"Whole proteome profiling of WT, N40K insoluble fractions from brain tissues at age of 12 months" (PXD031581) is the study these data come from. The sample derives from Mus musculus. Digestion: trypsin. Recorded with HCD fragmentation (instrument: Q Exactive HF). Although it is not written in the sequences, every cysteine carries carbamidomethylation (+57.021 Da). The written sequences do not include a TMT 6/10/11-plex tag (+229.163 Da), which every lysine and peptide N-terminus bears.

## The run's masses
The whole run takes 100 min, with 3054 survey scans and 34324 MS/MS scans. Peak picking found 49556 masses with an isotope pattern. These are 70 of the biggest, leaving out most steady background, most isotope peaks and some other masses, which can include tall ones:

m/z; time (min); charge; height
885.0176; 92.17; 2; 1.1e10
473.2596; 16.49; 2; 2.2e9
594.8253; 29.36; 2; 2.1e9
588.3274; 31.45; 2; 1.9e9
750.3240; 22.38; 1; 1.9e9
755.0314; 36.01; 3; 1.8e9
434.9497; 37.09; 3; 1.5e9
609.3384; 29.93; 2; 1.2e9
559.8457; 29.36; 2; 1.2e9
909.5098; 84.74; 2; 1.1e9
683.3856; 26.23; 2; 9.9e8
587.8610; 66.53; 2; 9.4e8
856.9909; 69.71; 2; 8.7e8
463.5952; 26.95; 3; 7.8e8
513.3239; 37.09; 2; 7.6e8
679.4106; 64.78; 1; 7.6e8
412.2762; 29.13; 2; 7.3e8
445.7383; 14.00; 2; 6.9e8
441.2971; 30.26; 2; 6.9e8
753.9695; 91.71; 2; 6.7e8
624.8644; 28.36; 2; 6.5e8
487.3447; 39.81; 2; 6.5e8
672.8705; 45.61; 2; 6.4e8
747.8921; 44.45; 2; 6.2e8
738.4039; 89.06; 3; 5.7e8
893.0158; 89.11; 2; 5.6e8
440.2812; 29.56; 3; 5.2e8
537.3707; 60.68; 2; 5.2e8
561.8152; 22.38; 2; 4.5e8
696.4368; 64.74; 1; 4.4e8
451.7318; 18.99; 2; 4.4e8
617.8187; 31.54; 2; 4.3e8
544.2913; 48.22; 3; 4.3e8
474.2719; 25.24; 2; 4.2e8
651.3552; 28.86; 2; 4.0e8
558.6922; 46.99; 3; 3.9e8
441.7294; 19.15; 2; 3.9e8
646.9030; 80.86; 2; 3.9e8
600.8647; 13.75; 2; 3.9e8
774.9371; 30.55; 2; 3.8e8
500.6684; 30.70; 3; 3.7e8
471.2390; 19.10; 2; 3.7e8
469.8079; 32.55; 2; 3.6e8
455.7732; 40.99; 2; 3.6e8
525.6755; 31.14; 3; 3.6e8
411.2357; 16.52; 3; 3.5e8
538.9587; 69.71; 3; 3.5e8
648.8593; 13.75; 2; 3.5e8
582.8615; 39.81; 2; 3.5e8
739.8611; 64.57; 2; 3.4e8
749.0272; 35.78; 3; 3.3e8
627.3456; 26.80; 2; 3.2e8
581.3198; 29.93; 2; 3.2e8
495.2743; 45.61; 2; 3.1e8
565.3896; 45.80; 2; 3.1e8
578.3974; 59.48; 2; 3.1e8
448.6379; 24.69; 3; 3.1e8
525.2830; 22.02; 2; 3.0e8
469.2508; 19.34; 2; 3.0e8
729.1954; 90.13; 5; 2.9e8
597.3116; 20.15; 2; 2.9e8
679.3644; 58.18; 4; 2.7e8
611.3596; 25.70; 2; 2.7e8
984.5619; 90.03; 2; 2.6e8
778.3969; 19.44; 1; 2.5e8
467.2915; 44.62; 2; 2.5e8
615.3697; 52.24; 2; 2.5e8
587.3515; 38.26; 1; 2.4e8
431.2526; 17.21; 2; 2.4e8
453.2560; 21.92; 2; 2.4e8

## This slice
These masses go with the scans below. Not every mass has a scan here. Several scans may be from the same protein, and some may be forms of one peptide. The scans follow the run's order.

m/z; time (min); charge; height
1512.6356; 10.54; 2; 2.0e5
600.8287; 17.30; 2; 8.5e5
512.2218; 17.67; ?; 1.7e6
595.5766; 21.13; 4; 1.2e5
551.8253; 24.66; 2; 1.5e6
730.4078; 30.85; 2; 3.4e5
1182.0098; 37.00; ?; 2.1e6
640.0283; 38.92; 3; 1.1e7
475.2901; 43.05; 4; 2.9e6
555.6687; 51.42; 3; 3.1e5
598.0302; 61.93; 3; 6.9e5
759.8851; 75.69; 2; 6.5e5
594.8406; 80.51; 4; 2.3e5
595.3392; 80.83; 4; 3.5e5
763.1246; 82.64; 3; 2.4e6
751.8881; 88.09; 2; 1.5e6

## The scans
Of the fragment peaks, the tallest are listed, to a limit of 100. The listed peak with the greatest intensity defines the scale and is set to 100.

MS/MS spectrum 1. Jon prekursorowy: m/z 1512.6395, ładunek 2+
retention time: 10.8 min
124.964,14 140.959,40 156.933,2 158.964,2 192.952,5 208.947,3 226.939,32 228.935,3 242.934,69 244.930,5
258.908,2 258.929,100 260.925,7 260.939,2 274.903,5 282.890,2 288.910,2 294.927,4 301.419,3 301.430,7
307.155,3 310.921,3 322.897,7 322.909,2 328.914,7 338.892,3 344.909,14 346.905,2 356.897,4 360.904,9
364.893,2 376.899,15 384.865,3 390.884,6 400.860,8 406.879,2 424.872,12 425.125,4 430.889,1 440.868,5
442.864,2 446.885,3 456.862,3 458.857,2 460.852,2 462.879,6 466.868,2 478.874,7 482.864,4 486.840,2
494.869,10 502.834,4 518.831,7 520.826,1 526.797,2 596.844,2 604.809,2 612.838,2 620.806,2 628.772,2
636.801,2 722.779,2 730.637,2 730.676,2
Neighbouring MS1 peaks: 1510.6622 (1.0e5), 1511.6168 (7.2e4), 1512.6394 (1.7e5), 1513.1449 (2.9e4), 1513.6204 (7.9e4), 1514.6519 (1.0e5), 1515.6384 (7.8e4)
Match: none found

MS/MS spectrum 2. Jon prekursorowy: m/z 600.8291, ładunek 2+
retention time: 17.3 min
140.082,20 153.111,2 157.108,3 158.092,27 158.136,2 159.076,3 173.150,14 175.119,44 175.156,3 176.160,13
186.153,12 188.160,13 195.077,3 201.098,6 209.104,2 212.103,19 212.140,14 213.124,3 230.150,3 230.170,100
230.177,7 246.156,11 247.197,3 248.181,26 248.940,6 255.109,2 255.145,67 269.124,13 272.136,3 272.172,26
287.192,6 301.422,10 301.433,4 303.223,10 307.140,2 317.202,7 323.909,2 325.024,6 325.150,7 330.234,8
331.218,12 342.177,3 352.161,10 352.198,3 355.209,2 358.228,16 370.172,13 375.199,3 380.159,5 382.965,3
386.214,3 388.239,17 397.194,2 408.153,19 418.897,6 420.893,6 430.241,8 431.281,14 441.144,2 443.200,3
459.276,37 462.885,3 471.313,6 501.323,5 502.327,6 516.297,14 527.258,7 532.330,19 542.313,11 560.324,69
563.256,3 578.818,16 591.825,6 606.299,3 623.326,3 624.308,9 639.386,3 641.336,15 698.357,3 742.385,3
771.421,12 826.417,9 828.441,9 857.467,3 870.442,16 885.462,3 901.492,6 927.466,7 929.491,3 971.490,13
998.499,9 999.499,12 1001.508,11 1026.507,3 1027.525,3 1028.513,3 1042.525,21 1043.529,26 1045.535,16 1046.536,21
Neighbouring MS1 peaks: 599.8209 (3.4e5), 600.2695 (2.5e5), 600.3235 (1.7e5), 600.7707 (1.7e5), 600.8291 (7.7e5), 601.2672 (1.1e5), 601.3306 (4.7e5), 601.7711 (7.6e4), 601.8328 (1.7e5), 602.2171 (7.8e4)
Match: TGATPNGTPR
Certainty: almost certain
Source protein: Ras-related GTP-binding protein D (Rragd, Q7TT45)
Fragment annotation:
157.108  y(1)-H2O
158.092  y(1)-NH3
175.119  y(1)
230.170  whole tag
255.145  y(2)-NH3
269.124  internal PNG
272.172  y(2)
303.223  a(1)
331.218  b(1)
355.209  y(3)-H2O
370.172  internal TPNG
388.239  b(2)
430.241  y(4)
431.281  a(3)
459.276  b(3)
527.258  y(5)-NH3
532.330  a(4)
542.313  b(4)-H2O
560.324  b(4)
591.825  precursor-H2O^2
623.326  y(6)-H2O
624.308  y(6)-NH3
641.336  y(6)
742.385  y(7)
771.421  b(6)
828.441  b(7)
870.442  y(9)
901.492  a(8)
929.491  b(8)

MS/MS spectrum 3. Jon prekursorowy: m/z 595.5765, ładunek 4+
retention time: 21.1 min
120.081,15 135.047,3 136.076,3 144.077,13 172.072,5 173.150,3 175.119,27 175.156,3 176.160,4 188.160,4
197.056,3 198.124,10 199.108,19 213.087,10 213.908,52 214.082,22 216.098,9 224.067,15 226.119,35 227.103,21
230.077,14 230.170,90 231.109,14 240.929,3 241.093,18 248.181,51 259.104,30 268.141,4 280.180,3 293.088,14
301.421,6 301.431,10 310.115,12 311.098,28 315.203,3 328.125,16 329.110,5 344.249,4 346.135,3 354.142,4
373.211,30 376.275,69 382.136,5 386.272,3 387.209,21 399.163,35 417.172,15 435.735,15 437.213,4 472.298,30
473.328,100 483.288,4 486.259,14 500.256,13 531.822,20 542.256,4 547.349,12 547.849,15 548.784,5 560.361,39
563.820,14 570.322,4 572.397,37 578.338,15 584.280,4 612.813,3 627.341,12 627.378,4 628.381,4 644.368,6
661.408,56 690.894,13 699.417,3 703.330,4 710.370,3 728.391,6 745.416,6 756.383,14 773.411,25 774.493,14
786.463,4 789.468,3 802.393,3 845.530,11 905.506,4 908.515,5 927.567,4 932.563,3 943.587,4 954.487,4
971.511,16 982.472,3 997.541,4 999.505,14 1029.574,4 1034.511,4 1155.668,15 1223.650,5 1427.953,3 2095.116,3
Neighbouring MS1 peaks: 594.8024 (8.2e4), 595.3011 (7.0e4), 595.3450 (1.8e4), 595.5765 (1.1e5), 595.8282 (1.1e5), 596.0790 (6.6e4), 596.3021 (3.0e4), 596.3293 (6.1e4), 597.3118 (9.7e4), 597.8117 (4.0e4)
Match: RNSGEPEPQPDSQRPVK
Certainty: almost certain
Source protein: PHD finger protein 3 (Phf3, B2RQG2)
Fragment annotation:
230.170  whole tag
241.093  internal NSG-H2O
259.104  internal NSG
315.203  y(6)^3
376.275  y(1)
386.272  b(1)
387.209  b(5)^2
435.735  b(6)^2
472.298  y(6)^2
483.288  b(2)-NH3
500.256  b(7)^2
548.784  b(8)^2
570.322  b(3)-NH3
572.397  y(3)
578.338  y(8)^2
584.280  internal PDSQR
612.813  b(9)^2
627.341  b(4)-NH3
644.368  b(4)
690.894  y(10)^2
745.416  a(5)
756.383  b(5)-NH3
773.411  b(5)
943.587  y(6)
971.511  a(7)
982.472  b(7)-NH3
999.505  b(7)
1155.668  y(8)

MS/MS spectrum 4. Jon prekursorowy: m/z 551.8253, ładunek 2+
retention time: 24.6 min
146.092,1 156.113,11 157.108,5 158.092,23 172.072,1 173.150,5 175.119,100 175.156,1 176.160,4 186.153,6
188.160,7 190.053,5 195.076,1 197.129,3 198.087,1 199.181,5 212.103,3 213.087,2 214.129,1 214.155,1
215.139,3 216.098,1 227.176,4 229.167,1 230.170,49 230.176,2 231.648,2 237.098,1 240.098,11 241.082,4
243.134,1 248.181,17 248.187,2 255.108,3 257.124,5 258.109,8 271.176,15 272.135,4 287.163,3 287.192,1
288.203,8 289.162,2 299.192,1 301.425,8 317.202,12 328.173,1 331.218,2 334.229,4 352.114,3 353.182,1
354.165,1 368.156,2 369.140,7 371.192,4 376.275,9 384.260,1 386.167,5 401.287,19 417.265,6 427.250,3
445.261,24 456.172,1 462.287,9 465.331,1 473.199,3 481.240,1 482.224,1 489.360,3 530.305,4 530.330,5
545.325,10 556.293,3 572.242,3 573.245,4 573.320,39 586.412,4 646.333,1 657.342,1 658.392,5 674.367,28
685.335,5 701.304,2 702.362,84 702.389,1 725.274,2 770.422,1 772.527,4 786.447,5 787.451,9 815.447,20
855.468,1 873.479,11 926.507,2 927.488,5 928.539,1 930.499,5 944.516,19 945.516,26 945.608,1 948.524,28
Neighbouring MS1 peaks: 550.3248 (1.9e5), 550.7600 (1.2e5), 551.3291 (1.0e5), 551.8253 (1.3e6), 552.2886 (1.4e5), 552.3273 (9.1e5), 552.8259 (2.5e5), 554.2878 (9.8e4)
Match: SQQEILR
Certainty: almost certain
Source protein: Protein ERGIC-53 (Lman1, Q9D0F3)
Fragment annotation:
157.108  y(1)-H2O
158.092  y(1)-NH3
175.119  y(1)
199.181  internal IL-CO
215.139  internal EI-CO
227.176  internal IL
230.170  whole tag
240.098  internal QE-H2O
243.134  internal EI
257.124  internal QQ
258.109  internal QE
271.176  y(2)-NH3
288.203  y(2)
317.202  b(1)
353.182  internal QEI-H2O
368.156  internal QQE-H2O
371.192  internal QEI
384.260  y(3)-NH3
386.167  internal QQE
401.287  y(3)
417.265  a(2)
427.250  b(2)-H2O
445.261  b(2)
530.330  y(4)
545.325  a(3)
556.293  b(3)-NH3
573.320  b(3)
658.392  y(5)
674.367  a(4)
685.335  b(4)-NH3
702.362  b(4)
786.447  y(6)
787.451  a(5)
815.447  b(5)
928.539  b(6)

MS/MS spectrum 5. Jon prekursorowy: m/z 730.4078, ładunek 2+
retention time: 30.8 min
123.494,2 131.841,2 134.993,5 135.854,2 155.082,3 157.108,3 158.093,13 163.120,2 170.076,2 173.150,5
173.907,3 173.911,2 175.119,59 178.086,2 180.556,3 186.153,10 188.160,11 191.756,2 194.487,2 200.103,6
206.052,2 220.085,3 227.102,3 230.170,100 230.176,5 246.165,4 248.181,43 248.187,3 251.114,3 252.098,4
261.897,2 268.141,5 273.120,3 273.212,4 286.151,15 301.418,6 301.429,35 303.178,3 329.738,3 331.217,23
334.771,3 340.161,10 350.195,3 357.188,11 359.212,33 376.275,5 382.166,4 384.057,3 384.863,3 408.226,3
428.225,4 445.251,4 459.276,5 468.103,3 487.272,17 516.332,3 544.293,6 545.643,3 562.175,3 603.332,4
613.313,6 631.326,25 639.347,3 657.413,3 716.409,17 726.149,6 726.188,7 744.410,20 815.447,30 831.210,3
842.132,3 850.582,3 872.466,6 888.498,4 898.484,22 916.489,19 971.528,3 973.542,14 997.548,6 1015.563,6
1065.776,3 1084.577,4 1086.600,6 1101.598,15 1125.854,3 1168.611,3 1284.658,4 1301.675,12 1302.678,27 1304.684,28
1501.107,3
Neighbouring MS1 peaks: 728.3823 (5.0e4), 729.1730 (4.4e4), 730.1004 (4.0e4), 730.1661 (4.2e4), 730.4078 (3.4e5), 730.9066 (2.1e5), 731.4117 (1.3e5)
Match: EQGSLATVAAQR
Certainty: almost certain
Source protein: Huntingtin-interacting protein 1 (Hip1, Q8VD75)
Fragment annotation:
157.108  y(1)-H2O
158.093  y(1)-NH3
175.119  y(1)
200.103  internal AQ
230.170  whole tag
273.120  internal QGS
286.151  y(2)-NH3
303.178  y(2)
331.217  a(1)
350.195  y(7)-NH3^2
357.188  y(3)-NH3
359.212  b(1)
428.225  y(4)-NH3
445.251  y(4)
459.276  a(2)
487.272  b(2)
544.293  b(3)
603.332  a(4)
613.313  b(4)-H2O
631.326  b(4)
716.409  y(7)
744.410  b(5)
815.447  b(6)
888.498  a(7)
898.484  b(7)-H2O
916.489  b(7)
973.542  y(10)
997.548  b(8)-H2O
1015.563  b(8)
1084.577  y(11)-NH3
1086.600  b(9)
1101.598  y(11)

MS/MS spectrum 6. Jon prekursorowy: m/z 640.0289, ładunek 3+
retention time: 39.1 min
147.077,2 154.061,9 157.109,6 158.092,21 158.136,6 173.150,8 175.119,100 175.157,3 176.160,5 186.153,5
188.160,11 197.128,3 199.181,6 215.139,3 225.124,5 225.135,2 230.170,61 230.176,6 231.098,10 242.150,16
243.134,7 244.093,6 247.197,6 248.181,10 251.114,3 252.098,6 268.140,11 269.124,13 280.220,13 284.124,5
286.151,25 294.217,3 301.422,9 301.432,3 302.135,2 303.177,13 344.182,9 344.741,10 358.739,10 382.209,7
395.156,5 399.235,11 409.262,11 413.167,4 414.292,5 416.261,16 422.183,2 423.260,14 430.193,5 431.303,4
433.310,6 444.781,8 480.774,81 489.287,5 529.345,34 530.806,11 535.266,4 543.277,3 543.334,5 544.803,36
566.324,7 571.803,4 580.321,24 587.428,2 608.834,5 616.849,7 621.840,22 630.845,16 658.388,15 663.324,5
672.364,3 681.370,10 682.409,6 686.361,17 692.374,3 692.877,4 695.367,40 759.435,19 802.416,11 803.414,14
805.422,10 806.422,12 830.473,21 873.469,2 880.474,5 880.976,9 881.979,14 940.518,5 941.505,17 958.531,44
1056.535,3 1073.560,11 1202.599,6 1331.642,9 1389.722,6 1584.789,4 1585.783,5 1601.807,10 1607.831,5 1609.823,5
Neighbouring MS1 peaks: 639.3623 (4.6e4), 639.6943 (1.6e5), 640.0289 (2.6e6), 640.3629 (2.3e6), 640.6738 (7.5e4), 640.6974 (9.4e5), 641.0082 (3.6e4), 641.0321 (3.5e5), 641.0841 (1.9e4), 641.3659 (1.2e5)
Match: KEEDQATEILQR
Certainty: almost certain
Source protein: Solute carrier family 2, facilitated glucose transporter member 3 (Slc2a3, P32037)
Fragment annotation:
157.109  y(1)-H2O
158.092  y(1)-NH3
175.119  y(1)
215.139  internal EI-CO
225.124  internal EI-H2O
230.170  whole tag
231.098  internal TE
242.150  internal LQ
243.134  internal EI
244.093  internal DQ
284.124  internal ATE-H2O
286.151  y(2)-NH3
294.217  b(1)^2
302.135  internal ATE
303.177  y(2)
344.182  internal TEI
358.739  b(2)^2
399.235  y(3)-NH3
416.261  y(3)
423.260  b(3)^2
430.193  internal QATE
480.774  b(4)^2
529.345  y(4)
544.803  b(5)^2
571.803  b(6)-NH3^2
580.321  b(6)^2
587.428  b(1)
621.840  b(7)-H2O^2
630.845  b(7)^2
658.388  y(5)
686.361  b(8)-H2O^2
695.367  b(8)^2
759.435  y(6)
830.473  y(7)
940.518  y(8)-H2O
941.505  y(8)-NH3
958.531  y(8)
1056.535  y(9)-NH3
1073.560  y(9)
1202.599  y(10)
1331.642  y(11)
1389.722  b(8)
Further peaks fit a co-eluting peptide: AIEREEGQLQLCSR/3 at m/z 640.01, with b(2) 414.292, y(3) 422.183, y(4) 535.266, b(3) 543.334, y(5) 663.324

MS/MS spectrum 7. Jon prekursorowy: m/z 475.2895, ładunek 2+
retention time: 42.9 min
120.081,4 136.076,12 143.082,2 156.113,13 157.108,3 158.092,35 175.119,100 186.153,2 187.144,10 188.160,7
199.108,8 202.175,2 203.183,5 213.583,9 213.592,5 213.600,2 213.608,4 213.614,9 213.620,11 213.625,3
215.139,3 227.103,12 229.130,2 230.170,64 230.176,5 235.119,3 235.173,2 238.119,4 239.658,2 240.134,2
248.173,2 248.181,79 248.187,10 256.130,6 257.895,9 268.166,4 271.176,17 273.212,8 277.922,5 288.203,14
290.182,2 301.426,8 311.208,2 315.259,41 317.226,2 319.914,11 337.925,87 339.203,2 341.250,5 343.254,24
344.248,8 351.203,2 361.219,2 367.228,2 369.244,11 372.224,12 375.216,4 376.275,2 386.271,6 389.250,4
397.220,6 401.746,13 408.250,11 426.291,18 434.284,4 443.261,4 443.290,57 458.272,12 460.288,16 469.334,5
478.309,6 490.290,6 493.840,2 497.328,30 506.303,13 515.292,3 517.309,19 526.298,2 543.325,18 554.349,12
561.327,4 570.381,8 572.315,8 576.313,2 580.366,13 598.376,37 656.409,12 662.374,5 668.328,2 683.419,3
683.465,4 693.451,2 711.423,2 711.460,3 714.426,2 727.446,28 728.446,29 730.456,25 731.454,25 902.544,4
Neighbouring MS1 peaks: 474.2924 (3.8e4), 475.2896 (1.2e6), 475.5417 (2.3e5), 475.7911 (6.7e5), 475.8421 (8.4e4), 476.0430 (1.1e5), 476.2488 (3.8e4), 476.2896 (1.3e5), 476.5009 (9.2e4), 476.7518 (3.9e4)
Match: no confident match

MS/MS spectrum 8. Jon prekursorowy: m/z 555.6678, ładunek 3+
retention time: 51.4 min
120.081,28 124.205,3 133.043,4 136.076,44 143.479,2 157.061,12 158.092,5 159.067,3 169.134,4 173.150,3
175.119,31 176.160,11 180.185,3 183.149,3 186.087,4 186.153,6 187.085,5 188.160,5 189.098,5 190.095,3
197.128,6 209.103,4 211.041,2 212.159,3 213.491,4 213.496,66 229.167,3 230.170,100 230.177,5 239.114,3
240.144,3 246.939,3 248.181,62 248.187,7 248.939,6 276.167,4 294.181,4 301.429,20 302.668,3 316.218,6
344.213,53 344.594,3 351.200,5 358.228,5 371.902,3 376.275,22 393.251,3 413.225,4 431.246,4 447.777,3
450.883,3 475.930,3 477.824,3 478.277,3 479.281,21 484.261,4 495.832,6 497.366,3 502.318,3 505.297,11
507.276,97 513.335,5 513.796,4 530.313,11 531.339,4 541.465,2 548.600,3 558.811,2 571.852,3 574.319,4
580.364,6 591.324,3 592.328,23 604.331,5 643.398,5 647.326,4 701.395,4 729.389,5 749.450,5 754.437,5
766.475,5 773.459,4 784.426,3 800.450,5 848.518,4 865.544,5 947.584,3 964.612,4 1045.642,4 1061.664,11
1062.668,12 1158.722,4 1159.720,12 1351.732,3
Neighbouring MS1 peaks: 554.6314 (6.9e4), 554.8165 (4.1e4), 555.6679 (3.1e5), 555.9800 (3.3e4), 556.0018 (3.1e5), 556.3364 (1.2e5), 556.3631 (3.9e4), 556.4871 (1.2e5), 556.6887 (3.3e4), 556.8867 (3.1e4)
Match: NYPPVVFKSR
Certainty: almost certain
Source protein: Myelin-associated glycoprotein (Mag, P20917)
Fragment annotation:
120.081  imm F
136.076  imm Y
158.092  y(1)-NH3
175.119  y(1)
230.170  whole tag
294.181  internal PPV
316.218  a(1)
344.213  b(1)
393.251  internal PPVV
479.281  a(2)
507.276  b(2)
531.339  y(7)^2
604.331  b(3)
749.450  y(4)-NH3
766.475  y(4)
800.450  b(5)
848.518  y(5)-NH3
865.544  y(5)
947.584  y(6)-NH3
964.612  y(6)
1061.664  y(7)
1062.668  y(7) iso1
1158.722  y(8)

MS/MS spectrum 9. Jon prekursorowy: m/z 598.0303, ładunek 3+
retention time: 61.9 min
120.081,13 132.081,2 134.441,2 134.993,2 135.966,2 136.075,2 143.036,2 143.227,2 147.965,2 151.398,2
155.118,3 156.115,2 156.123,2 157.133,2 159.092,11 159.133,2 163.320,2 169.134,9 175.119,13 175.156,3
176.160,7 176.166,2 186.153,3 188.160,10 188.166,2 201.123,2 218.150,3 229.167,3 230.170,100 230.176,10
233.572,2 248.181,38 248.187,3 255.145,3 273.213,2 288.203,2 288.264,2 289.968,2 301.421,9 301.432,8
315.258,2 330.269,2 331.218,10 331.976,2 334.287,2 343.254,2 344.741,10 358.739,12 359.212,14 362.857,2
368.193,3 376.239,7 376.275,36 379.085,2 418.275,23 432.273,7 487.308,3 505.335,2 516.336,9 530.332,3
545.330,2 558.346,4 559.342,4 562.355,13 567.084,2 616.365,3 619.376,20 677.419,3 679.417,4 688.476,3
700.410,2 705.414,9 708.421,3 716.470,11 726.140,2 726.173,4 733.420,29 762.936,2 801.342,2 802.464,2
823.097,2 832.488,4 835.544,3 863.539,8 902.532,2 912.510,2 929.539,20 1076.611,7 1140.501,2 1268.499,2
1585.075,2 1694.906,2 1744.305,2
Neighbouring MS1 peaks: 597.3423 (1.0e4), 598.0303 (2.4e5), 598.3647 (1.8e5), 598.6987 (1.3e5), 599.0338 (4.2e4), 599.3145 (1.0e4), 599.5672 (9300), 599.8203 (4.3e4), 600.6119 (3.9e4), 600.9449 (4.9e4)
Match: EKFPVNGWK
Certainty: almost certain
Source protein: Phosphatidylinositol-3-phosphate phosphatase MTMR1 (Mtmr1, Q9Z2C4)
Fragment annotation:
120.081  imm F
159.092  imm W
230.170  whole tag
331.218  a(1)
358.739  b(2)^2
359.212  b(1)
368.193  internal PVNG
376.275  y(1)
432.273  b(3)^2
530.332  b(5)^2
545.330  y(2)-NH3
562.355  y(2)
619.376  y(3)
688.476  a(2)
716.470  b(2)
733.420  y(4)
832.488  y(5)
835.544  a(3)
863.539  b(3)
912.510  y(6)-NH3
929.539  y(6)
1076.611  y(7)

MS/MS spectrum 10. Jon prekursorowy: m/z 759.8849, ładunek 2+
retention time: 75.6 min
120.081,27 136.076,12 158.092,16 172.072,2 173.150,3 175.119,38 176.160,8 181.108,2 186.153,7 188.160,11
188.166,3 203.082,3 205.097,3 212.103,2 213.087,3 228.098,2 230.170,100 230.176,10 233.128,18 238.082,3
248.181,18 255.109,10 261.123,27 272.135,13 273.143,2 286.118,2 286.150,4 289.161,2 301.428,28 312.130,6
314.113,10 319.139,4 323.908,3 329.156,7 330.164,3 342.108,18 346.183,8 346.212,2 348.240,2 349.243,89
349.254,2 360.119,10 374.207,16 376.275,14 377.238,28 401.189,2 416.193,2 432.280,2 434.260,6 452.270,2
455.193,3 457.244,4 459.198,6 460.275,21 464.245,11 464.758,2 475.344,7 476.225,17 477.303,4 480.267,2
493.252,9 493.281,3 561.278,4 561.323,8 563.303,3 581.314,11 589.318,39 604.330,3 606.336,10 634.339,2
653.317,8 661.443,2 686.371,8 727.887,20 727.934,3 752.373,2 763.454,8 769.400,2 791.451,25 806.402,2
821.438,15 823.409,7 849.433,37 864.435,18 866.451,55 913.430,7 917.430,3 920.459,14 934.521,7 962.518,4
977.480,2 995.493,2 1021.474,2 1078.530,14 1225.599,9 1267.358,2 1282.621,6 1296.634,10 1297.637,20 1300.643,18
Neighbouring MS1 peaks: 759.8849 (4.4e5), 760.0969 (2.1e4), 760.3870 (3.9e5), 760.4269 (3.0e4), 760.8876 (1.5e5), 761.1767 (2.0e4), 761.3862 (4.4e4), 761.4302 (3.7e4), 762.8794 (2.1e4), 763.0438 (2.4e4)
Match: FM[Oxidation]EPYIFGNR
Certainty: almost certain
Source protein: Small ribosomal subunit protein uS2m (Mrps2, Q924T2)
Fragment annotation:
120.081  imm F
136.076  imm Y
158.092  y(1)-NH3
175.119  y(1)
230.170  whole tag
272.135  y(2)-NH3
289.161  y(2)
319.139  internal FGN
329.156  y(3)-NH3
346.183  y(3)
349.243  a(1)
374.207  internal PYI
377.238  b(1)
460.275  b(2)-CH4SO
476.225  y(4)-NH3
493.252  y(4)
589.318  b(3)-CH4SO
606.336  y(5)
653.317  b(3)
686.371  b(4)-CH4SO
727.887  precursor-CH4SO^2
752.373  y(6)-NH3
769.400  y(6)
849.433  y(7)-NH3
866.451  y(7)
913.430  b(5)
962.518  b(6)-CH4SO
977.480  y(8)-H2O
995.493  y(8)
1078.530  y(9)-CH4SO

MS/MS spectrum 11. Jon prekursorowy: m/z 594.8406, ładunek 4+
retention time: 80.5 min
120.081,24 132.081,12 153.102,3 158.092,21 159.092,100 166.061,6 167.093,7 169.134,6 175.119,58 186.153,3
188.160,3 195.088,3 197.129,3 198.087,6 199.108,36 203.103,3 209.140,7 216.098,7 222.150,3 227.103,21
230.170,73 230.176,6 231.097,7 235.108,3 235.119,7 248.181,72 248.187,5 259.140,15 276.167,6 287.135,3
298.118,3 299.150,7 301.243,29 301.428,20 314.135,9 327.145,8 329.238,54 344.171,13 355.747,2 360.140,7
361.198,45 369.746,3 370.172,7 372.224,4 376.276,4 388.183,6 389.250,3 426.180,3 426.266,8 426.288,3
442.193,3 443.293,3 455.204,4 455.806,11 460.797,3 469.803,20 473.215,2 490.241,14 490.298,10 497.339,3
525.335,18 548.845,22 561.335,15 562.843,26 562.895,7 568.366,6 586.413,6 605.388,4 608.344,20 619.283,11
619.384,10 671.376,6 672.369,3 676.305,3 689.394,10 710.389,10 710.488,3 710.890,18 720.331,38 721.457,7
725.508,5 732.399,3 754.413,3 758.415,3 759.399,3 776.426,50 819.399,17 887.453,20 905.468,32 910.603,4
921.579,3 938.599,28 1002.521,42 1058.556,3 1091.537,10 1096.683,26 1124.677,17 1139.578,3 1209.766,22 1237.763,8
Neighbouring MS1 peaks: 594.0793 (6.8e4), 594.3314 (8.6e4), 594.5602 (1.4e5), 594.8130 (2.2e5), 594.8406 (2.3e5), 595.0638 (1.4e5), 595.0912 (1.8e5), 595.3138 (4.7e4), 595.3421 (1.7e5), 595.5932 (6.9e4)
Match: GRVPVLSWIHPESQATITR
Certainty: almost certain
Source protein: Phosphatidylinositol-3-phosphate phosphatase MTMR1 (Mtmr1, Q9Z2C4)
Fragment annotation:
158.092  y(1)-NH3
159.092  imm W
169.134  internal VP-CO
175.119  y(1)
197.129  internal VP
198.087  internal SQ-H2O
199.108  internal PE-CO
216.098  internal SQ
222.150  b(2)^2
227.103  internal PE
230.170  whole tag
235.119  internal HP
259.140  y(2)-NH3
276.167  y(2)
287.135  internal SQA
314.135  internal PES
369.746  b(5)^2
372.224  y(3)-NH3
388.183  internal SQAT
389.250  y(3)
426.266  b(2)-NH3
426.288  b(6)^2
442.193  internal PESQ
443.293  b(2)
460.797  b(7)-H2O^2
469.803  b(7)^2
490.298  y(4)
525.335  b(3)-NH3
561.335  y(5)
562.843  b(8)^2
619.384  b(9)^2
672.369  y(6)-NH3
689.394  y(6)
721.457  b(5)-NH3
758.415  y(7)-H2O
759.399  y(7)-NH3
776.426  y(7)
887.453  y(8)-H2O
905.468  y(8)
910.603  a(7)
921.579  b(7)-NH3
938.599  b(7)
1002.521  y(9)
1096.683  a(8)
1124.677  b(8)
1139.578  y(10)
1209.766  a(9)
1237.763  b(9)

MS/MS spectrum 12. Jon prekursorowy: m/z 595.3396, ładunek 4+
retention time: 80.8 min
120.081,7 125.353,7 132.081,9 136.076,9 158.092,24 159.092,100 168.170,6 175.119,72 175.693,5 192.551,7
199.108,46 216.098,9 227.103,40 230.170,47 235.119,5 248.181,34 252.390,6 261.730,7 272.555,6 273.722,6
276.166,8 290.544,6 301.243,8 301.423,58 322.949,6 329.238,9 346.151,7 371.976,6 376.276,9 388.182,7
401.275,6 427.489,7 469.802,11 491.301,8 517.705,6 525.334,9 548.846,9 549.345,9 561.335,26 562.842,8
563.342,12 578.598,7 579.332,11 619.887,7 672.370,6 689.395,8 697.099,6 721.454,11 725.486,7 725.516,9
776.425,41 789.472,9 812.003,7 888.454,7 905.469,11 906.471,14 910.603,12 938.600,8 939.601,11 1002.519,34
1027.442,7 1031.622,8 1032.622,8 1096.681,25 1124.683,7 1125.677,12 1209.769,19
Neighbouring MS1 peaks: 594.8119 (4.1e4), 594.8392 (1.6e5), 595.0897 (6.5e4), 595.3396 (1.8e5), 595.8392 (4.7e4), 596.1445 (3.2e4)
Match: GRVPVLSWIHPESQATITR via the M+2 peak
Certainty: almost certain
Source protein: Phosphatidylinositol-3-phosphate phosphatase MTMR1 (Mtmr1, Q9Z2C4)
Fragment annotation:
158.092  y(1)-NH3
159.092  imm W
175.119  y(1)
199.108  internal PE-CO
216.098  internal SQ
227.103  internal PE
230.170  whole tag
235.119  internal HP
276.166  y(2)
388.182  internal SQAT
469.802  b(7)^2
491.301  b(11)^3
525.334  b(3)-NH3
561.335  y(5)
562.842  b(8)^2
563.342  b(8)^2 iso1
672.370  y(6)-NH3
689.395  y(6)
721.454  b(5)-NH3
776.425  y(7)
905.469  y(8)
906.471  y(8) iso1
910.603  a(7)
938.600  b(7)
939.601  b(7) iso1
1002.519  y(9)
1096.681  a(8)
1124.683  b(8)
1125.677  b(8) iso1

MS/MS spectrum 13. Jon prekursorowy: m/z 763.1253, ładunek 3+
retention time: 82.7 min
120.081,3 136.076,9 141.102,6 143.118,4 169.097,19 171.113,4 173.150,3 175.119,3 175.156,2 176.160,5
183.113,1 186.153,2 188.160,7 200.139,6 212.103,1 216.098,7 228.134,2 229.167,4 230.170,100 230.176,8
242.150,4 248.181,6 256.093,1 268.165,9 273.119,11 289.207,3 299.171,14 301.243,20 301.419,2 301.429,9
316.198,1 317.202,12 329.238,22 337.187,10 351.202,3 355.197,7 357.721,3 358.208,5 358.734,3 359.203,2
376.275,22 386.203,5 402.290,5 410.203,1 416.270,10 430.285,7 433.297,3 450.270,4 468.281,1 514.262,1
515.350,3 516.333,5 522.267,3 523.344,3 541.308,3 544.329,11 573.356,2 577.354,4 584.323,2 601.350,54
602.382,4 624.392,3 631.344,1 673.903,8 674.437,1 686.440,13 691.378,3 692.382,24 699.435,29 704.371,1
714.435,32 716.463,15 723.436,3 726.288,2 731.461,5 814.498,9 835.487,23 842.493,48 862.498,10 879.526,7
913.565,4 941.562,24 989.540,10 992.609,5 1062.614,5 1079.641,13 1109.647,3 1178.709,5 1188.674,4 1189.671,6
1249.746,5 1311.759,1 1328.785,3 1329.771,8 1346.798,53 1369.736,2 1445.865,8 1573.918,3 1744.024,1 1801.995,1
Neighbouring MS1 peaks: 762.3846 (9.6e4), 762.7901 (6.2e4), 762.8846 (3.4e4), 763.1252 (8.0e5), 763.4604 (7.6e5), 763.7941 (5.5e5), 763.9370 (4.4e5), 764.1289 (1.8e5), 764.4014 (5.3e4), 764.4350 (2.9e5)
Match: VSQGLQVPAVSLYPSRK
Certainty: almost certain
Source protein: Rap guanine nucleotide exchange factor 2 (Rapgef2, Q8CHG7)
Fragment annotation:
136.076  imm Y
141.102  internal PA-CO
143.118  internal GL-CO
169.097  internal PA
171.113  internal GL
200.139  internal QV-CO
216.098  internal SQ
228.134  internal QV
230.170  whole tag
242.150  internal LQ
268.165  internal VPA
273.119  internal SQG
299.171  internal QGL
301.243  a(1)
329.238  b(1)
355.197  internal PAVS
358.734  y(4)^2
376.275  y(1)
386.203  internal SQGL
416.270  b(2)
468.281  internal PAVSL
515.350  y(2)-NH3
516.333  a(3)
544.329  b(3)
573.356  a(4)
584.323  b(4)-NH3
601.350  b(4)
602.382  y(3)-NH3
631.344  internal PAVSLY
673.903  y(10)^2
686.440  a(5)
699.435  y(4)-NH3
714.435  b(5)
716.463  y(4)
723.436  y(11)^2
814.498  a(6)
835.487  y(13)-NH3^2
842.493  b(6)
862.498  y(5)-NH3
879.526  y(5)
913.565  a(7)
941.562  b(7)
992.609  y(6)
1062.614  y(7)-NH3
1079.641  y(7)
1109.647  b(9)
1178.709  y(8)
1249.746  y(9)
1328.785  y(10)-H2O
1329.771  y(10)-NH3
1346.798  y(10)
1445.865  y(11)
1573.918  y(12)
1744.024  y(14)

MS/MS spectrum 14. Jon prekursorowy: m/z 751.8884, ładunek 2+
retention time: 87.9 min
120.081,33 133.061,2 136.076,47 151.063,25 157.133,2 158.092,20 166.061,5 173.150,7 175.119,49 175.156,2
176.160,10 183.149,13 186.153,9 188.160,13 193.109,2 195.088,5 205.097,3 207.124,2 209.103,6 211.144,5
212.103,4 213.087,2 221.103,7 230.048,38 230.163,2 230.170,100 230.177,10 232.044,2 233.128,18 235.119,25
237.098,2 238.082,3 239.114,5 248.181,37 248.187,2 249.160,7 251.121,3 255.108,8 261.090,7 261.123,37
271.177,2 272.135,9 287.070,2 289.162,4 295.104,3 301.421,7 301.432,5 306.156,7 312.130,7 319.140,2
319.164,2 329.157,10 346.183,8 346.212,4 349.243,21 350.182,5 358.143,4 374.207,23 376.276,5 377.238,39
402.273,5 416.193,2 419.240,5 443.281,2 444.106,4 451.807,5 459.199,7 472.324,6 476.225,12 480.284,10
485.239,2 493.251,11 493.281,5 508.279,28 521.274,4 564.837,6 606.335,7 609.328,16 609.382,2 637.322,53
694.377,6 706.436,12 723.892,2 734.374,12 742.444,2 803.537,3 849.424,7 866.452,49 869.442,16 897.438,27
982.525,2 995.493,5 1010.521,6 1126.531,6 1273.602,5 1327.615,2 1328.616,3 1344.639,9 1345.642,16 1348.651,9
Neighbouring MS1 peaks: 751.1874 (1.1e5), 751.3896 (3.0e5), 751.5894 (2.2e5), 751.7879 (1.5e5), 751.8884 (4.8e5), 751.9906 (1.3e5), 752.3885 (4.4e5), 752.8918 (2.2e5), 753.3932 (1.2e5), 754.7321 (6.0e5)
Compared with scan 10, the neutral mass is about 15.99 Da lighter. Recurring here: scan 10's b(1), y(1), y(2), y(3), y(4), y(5), y(7) and y(8). Moved by the same mass: scan 10's b(3) to 637.322, b(5) to 897.438.
Match: FMEPYIFGNR
Certainty: almost certain
Source protein: Small ribosomal subunit protein uS2m (Mrps2, Q924T2)
Fragment annotation:
120.081  imm F
136.076  imm Y
158.092  y(1)-NH3
175.119  y(1)
205.097  internal FG
230.170  whole tag
233.128  internal PY-CO
261.090  internal ME
261.123  internal PY
272.135  y(2)-NH3
289.162  y(2)
319.140  internal FGN
329.157  y(3)-NH3
346.183  y(3)
349.243  a(1)
358.143  internal MEP
374.207  internal PYI
377.238  b(1)
476.225  y(4)-NH3
480.284  a(2)
493.251  y(4)
508.279  b(2)
521.274  internal PYIF
606.335  y(5)
609.328  a(3)
637.322  b(3)
734.374  b(4)
849.424  y(7)-NH3
866.452  y(7)
869.442  a(5)
897.438  b(5)
982.525  a(6)
995.493  y(8)
1010.521  b(6)
1126.531  y(9)

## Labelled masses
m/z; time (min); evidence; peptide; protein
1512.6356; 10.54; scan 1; unassigned; -
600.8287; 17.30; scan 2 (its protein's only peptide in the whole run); TGATPNGTPR; Rragd (rests on one peptide)
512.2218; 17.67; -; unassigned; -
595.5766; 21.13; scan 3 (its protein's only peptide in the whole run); RNSGEPEPQPDSQRPVK; Phf3 (rests on one peptide)
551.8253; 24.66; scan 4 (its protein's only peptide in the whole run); SQQEILR; Lman1 (rests on one peptide)
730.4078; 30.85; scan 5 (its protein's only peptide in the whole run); EQGSLATVAAQR; Hip1 (rests on one peptide)
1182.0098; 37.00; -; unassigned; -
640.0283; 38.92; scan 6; KEEDQATEILQR; Slc2a3
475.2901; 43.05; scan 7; unassigned; -
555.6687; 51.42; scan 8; NYPPVVFKSR; Mag
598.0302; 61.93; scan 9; EKFPVNGWK; Mtmr1
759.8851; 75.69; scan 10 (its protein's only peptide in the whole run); FM[Oxidation]EPYIFGNR; Mrps2 (rests on one peptide)
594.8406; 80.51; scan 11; GRVPVLSWIHPESQATITR; Mtmr1
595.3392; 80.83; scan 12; GRVPVLSWIHPESQATITR via the M+2 peak; Mtmr1
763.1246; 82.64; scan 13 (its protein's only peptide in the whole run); VSQGLQVPAVSLYPSRK; Rapgef2 (rests on one peptide)
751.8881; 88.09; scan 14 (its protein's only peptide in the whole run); FMEPYIFGNR; Mrps2 (rests on one peptide)

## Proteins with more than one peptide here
- Scans 9, 11 and 12: 2 peptides of Phosphatidylinositol-3-phosphate phosphatase MTMR1 (Mtmr1, Q9Z2C4). These scans cover residues 224-232 and 290-308 of its 669 residues.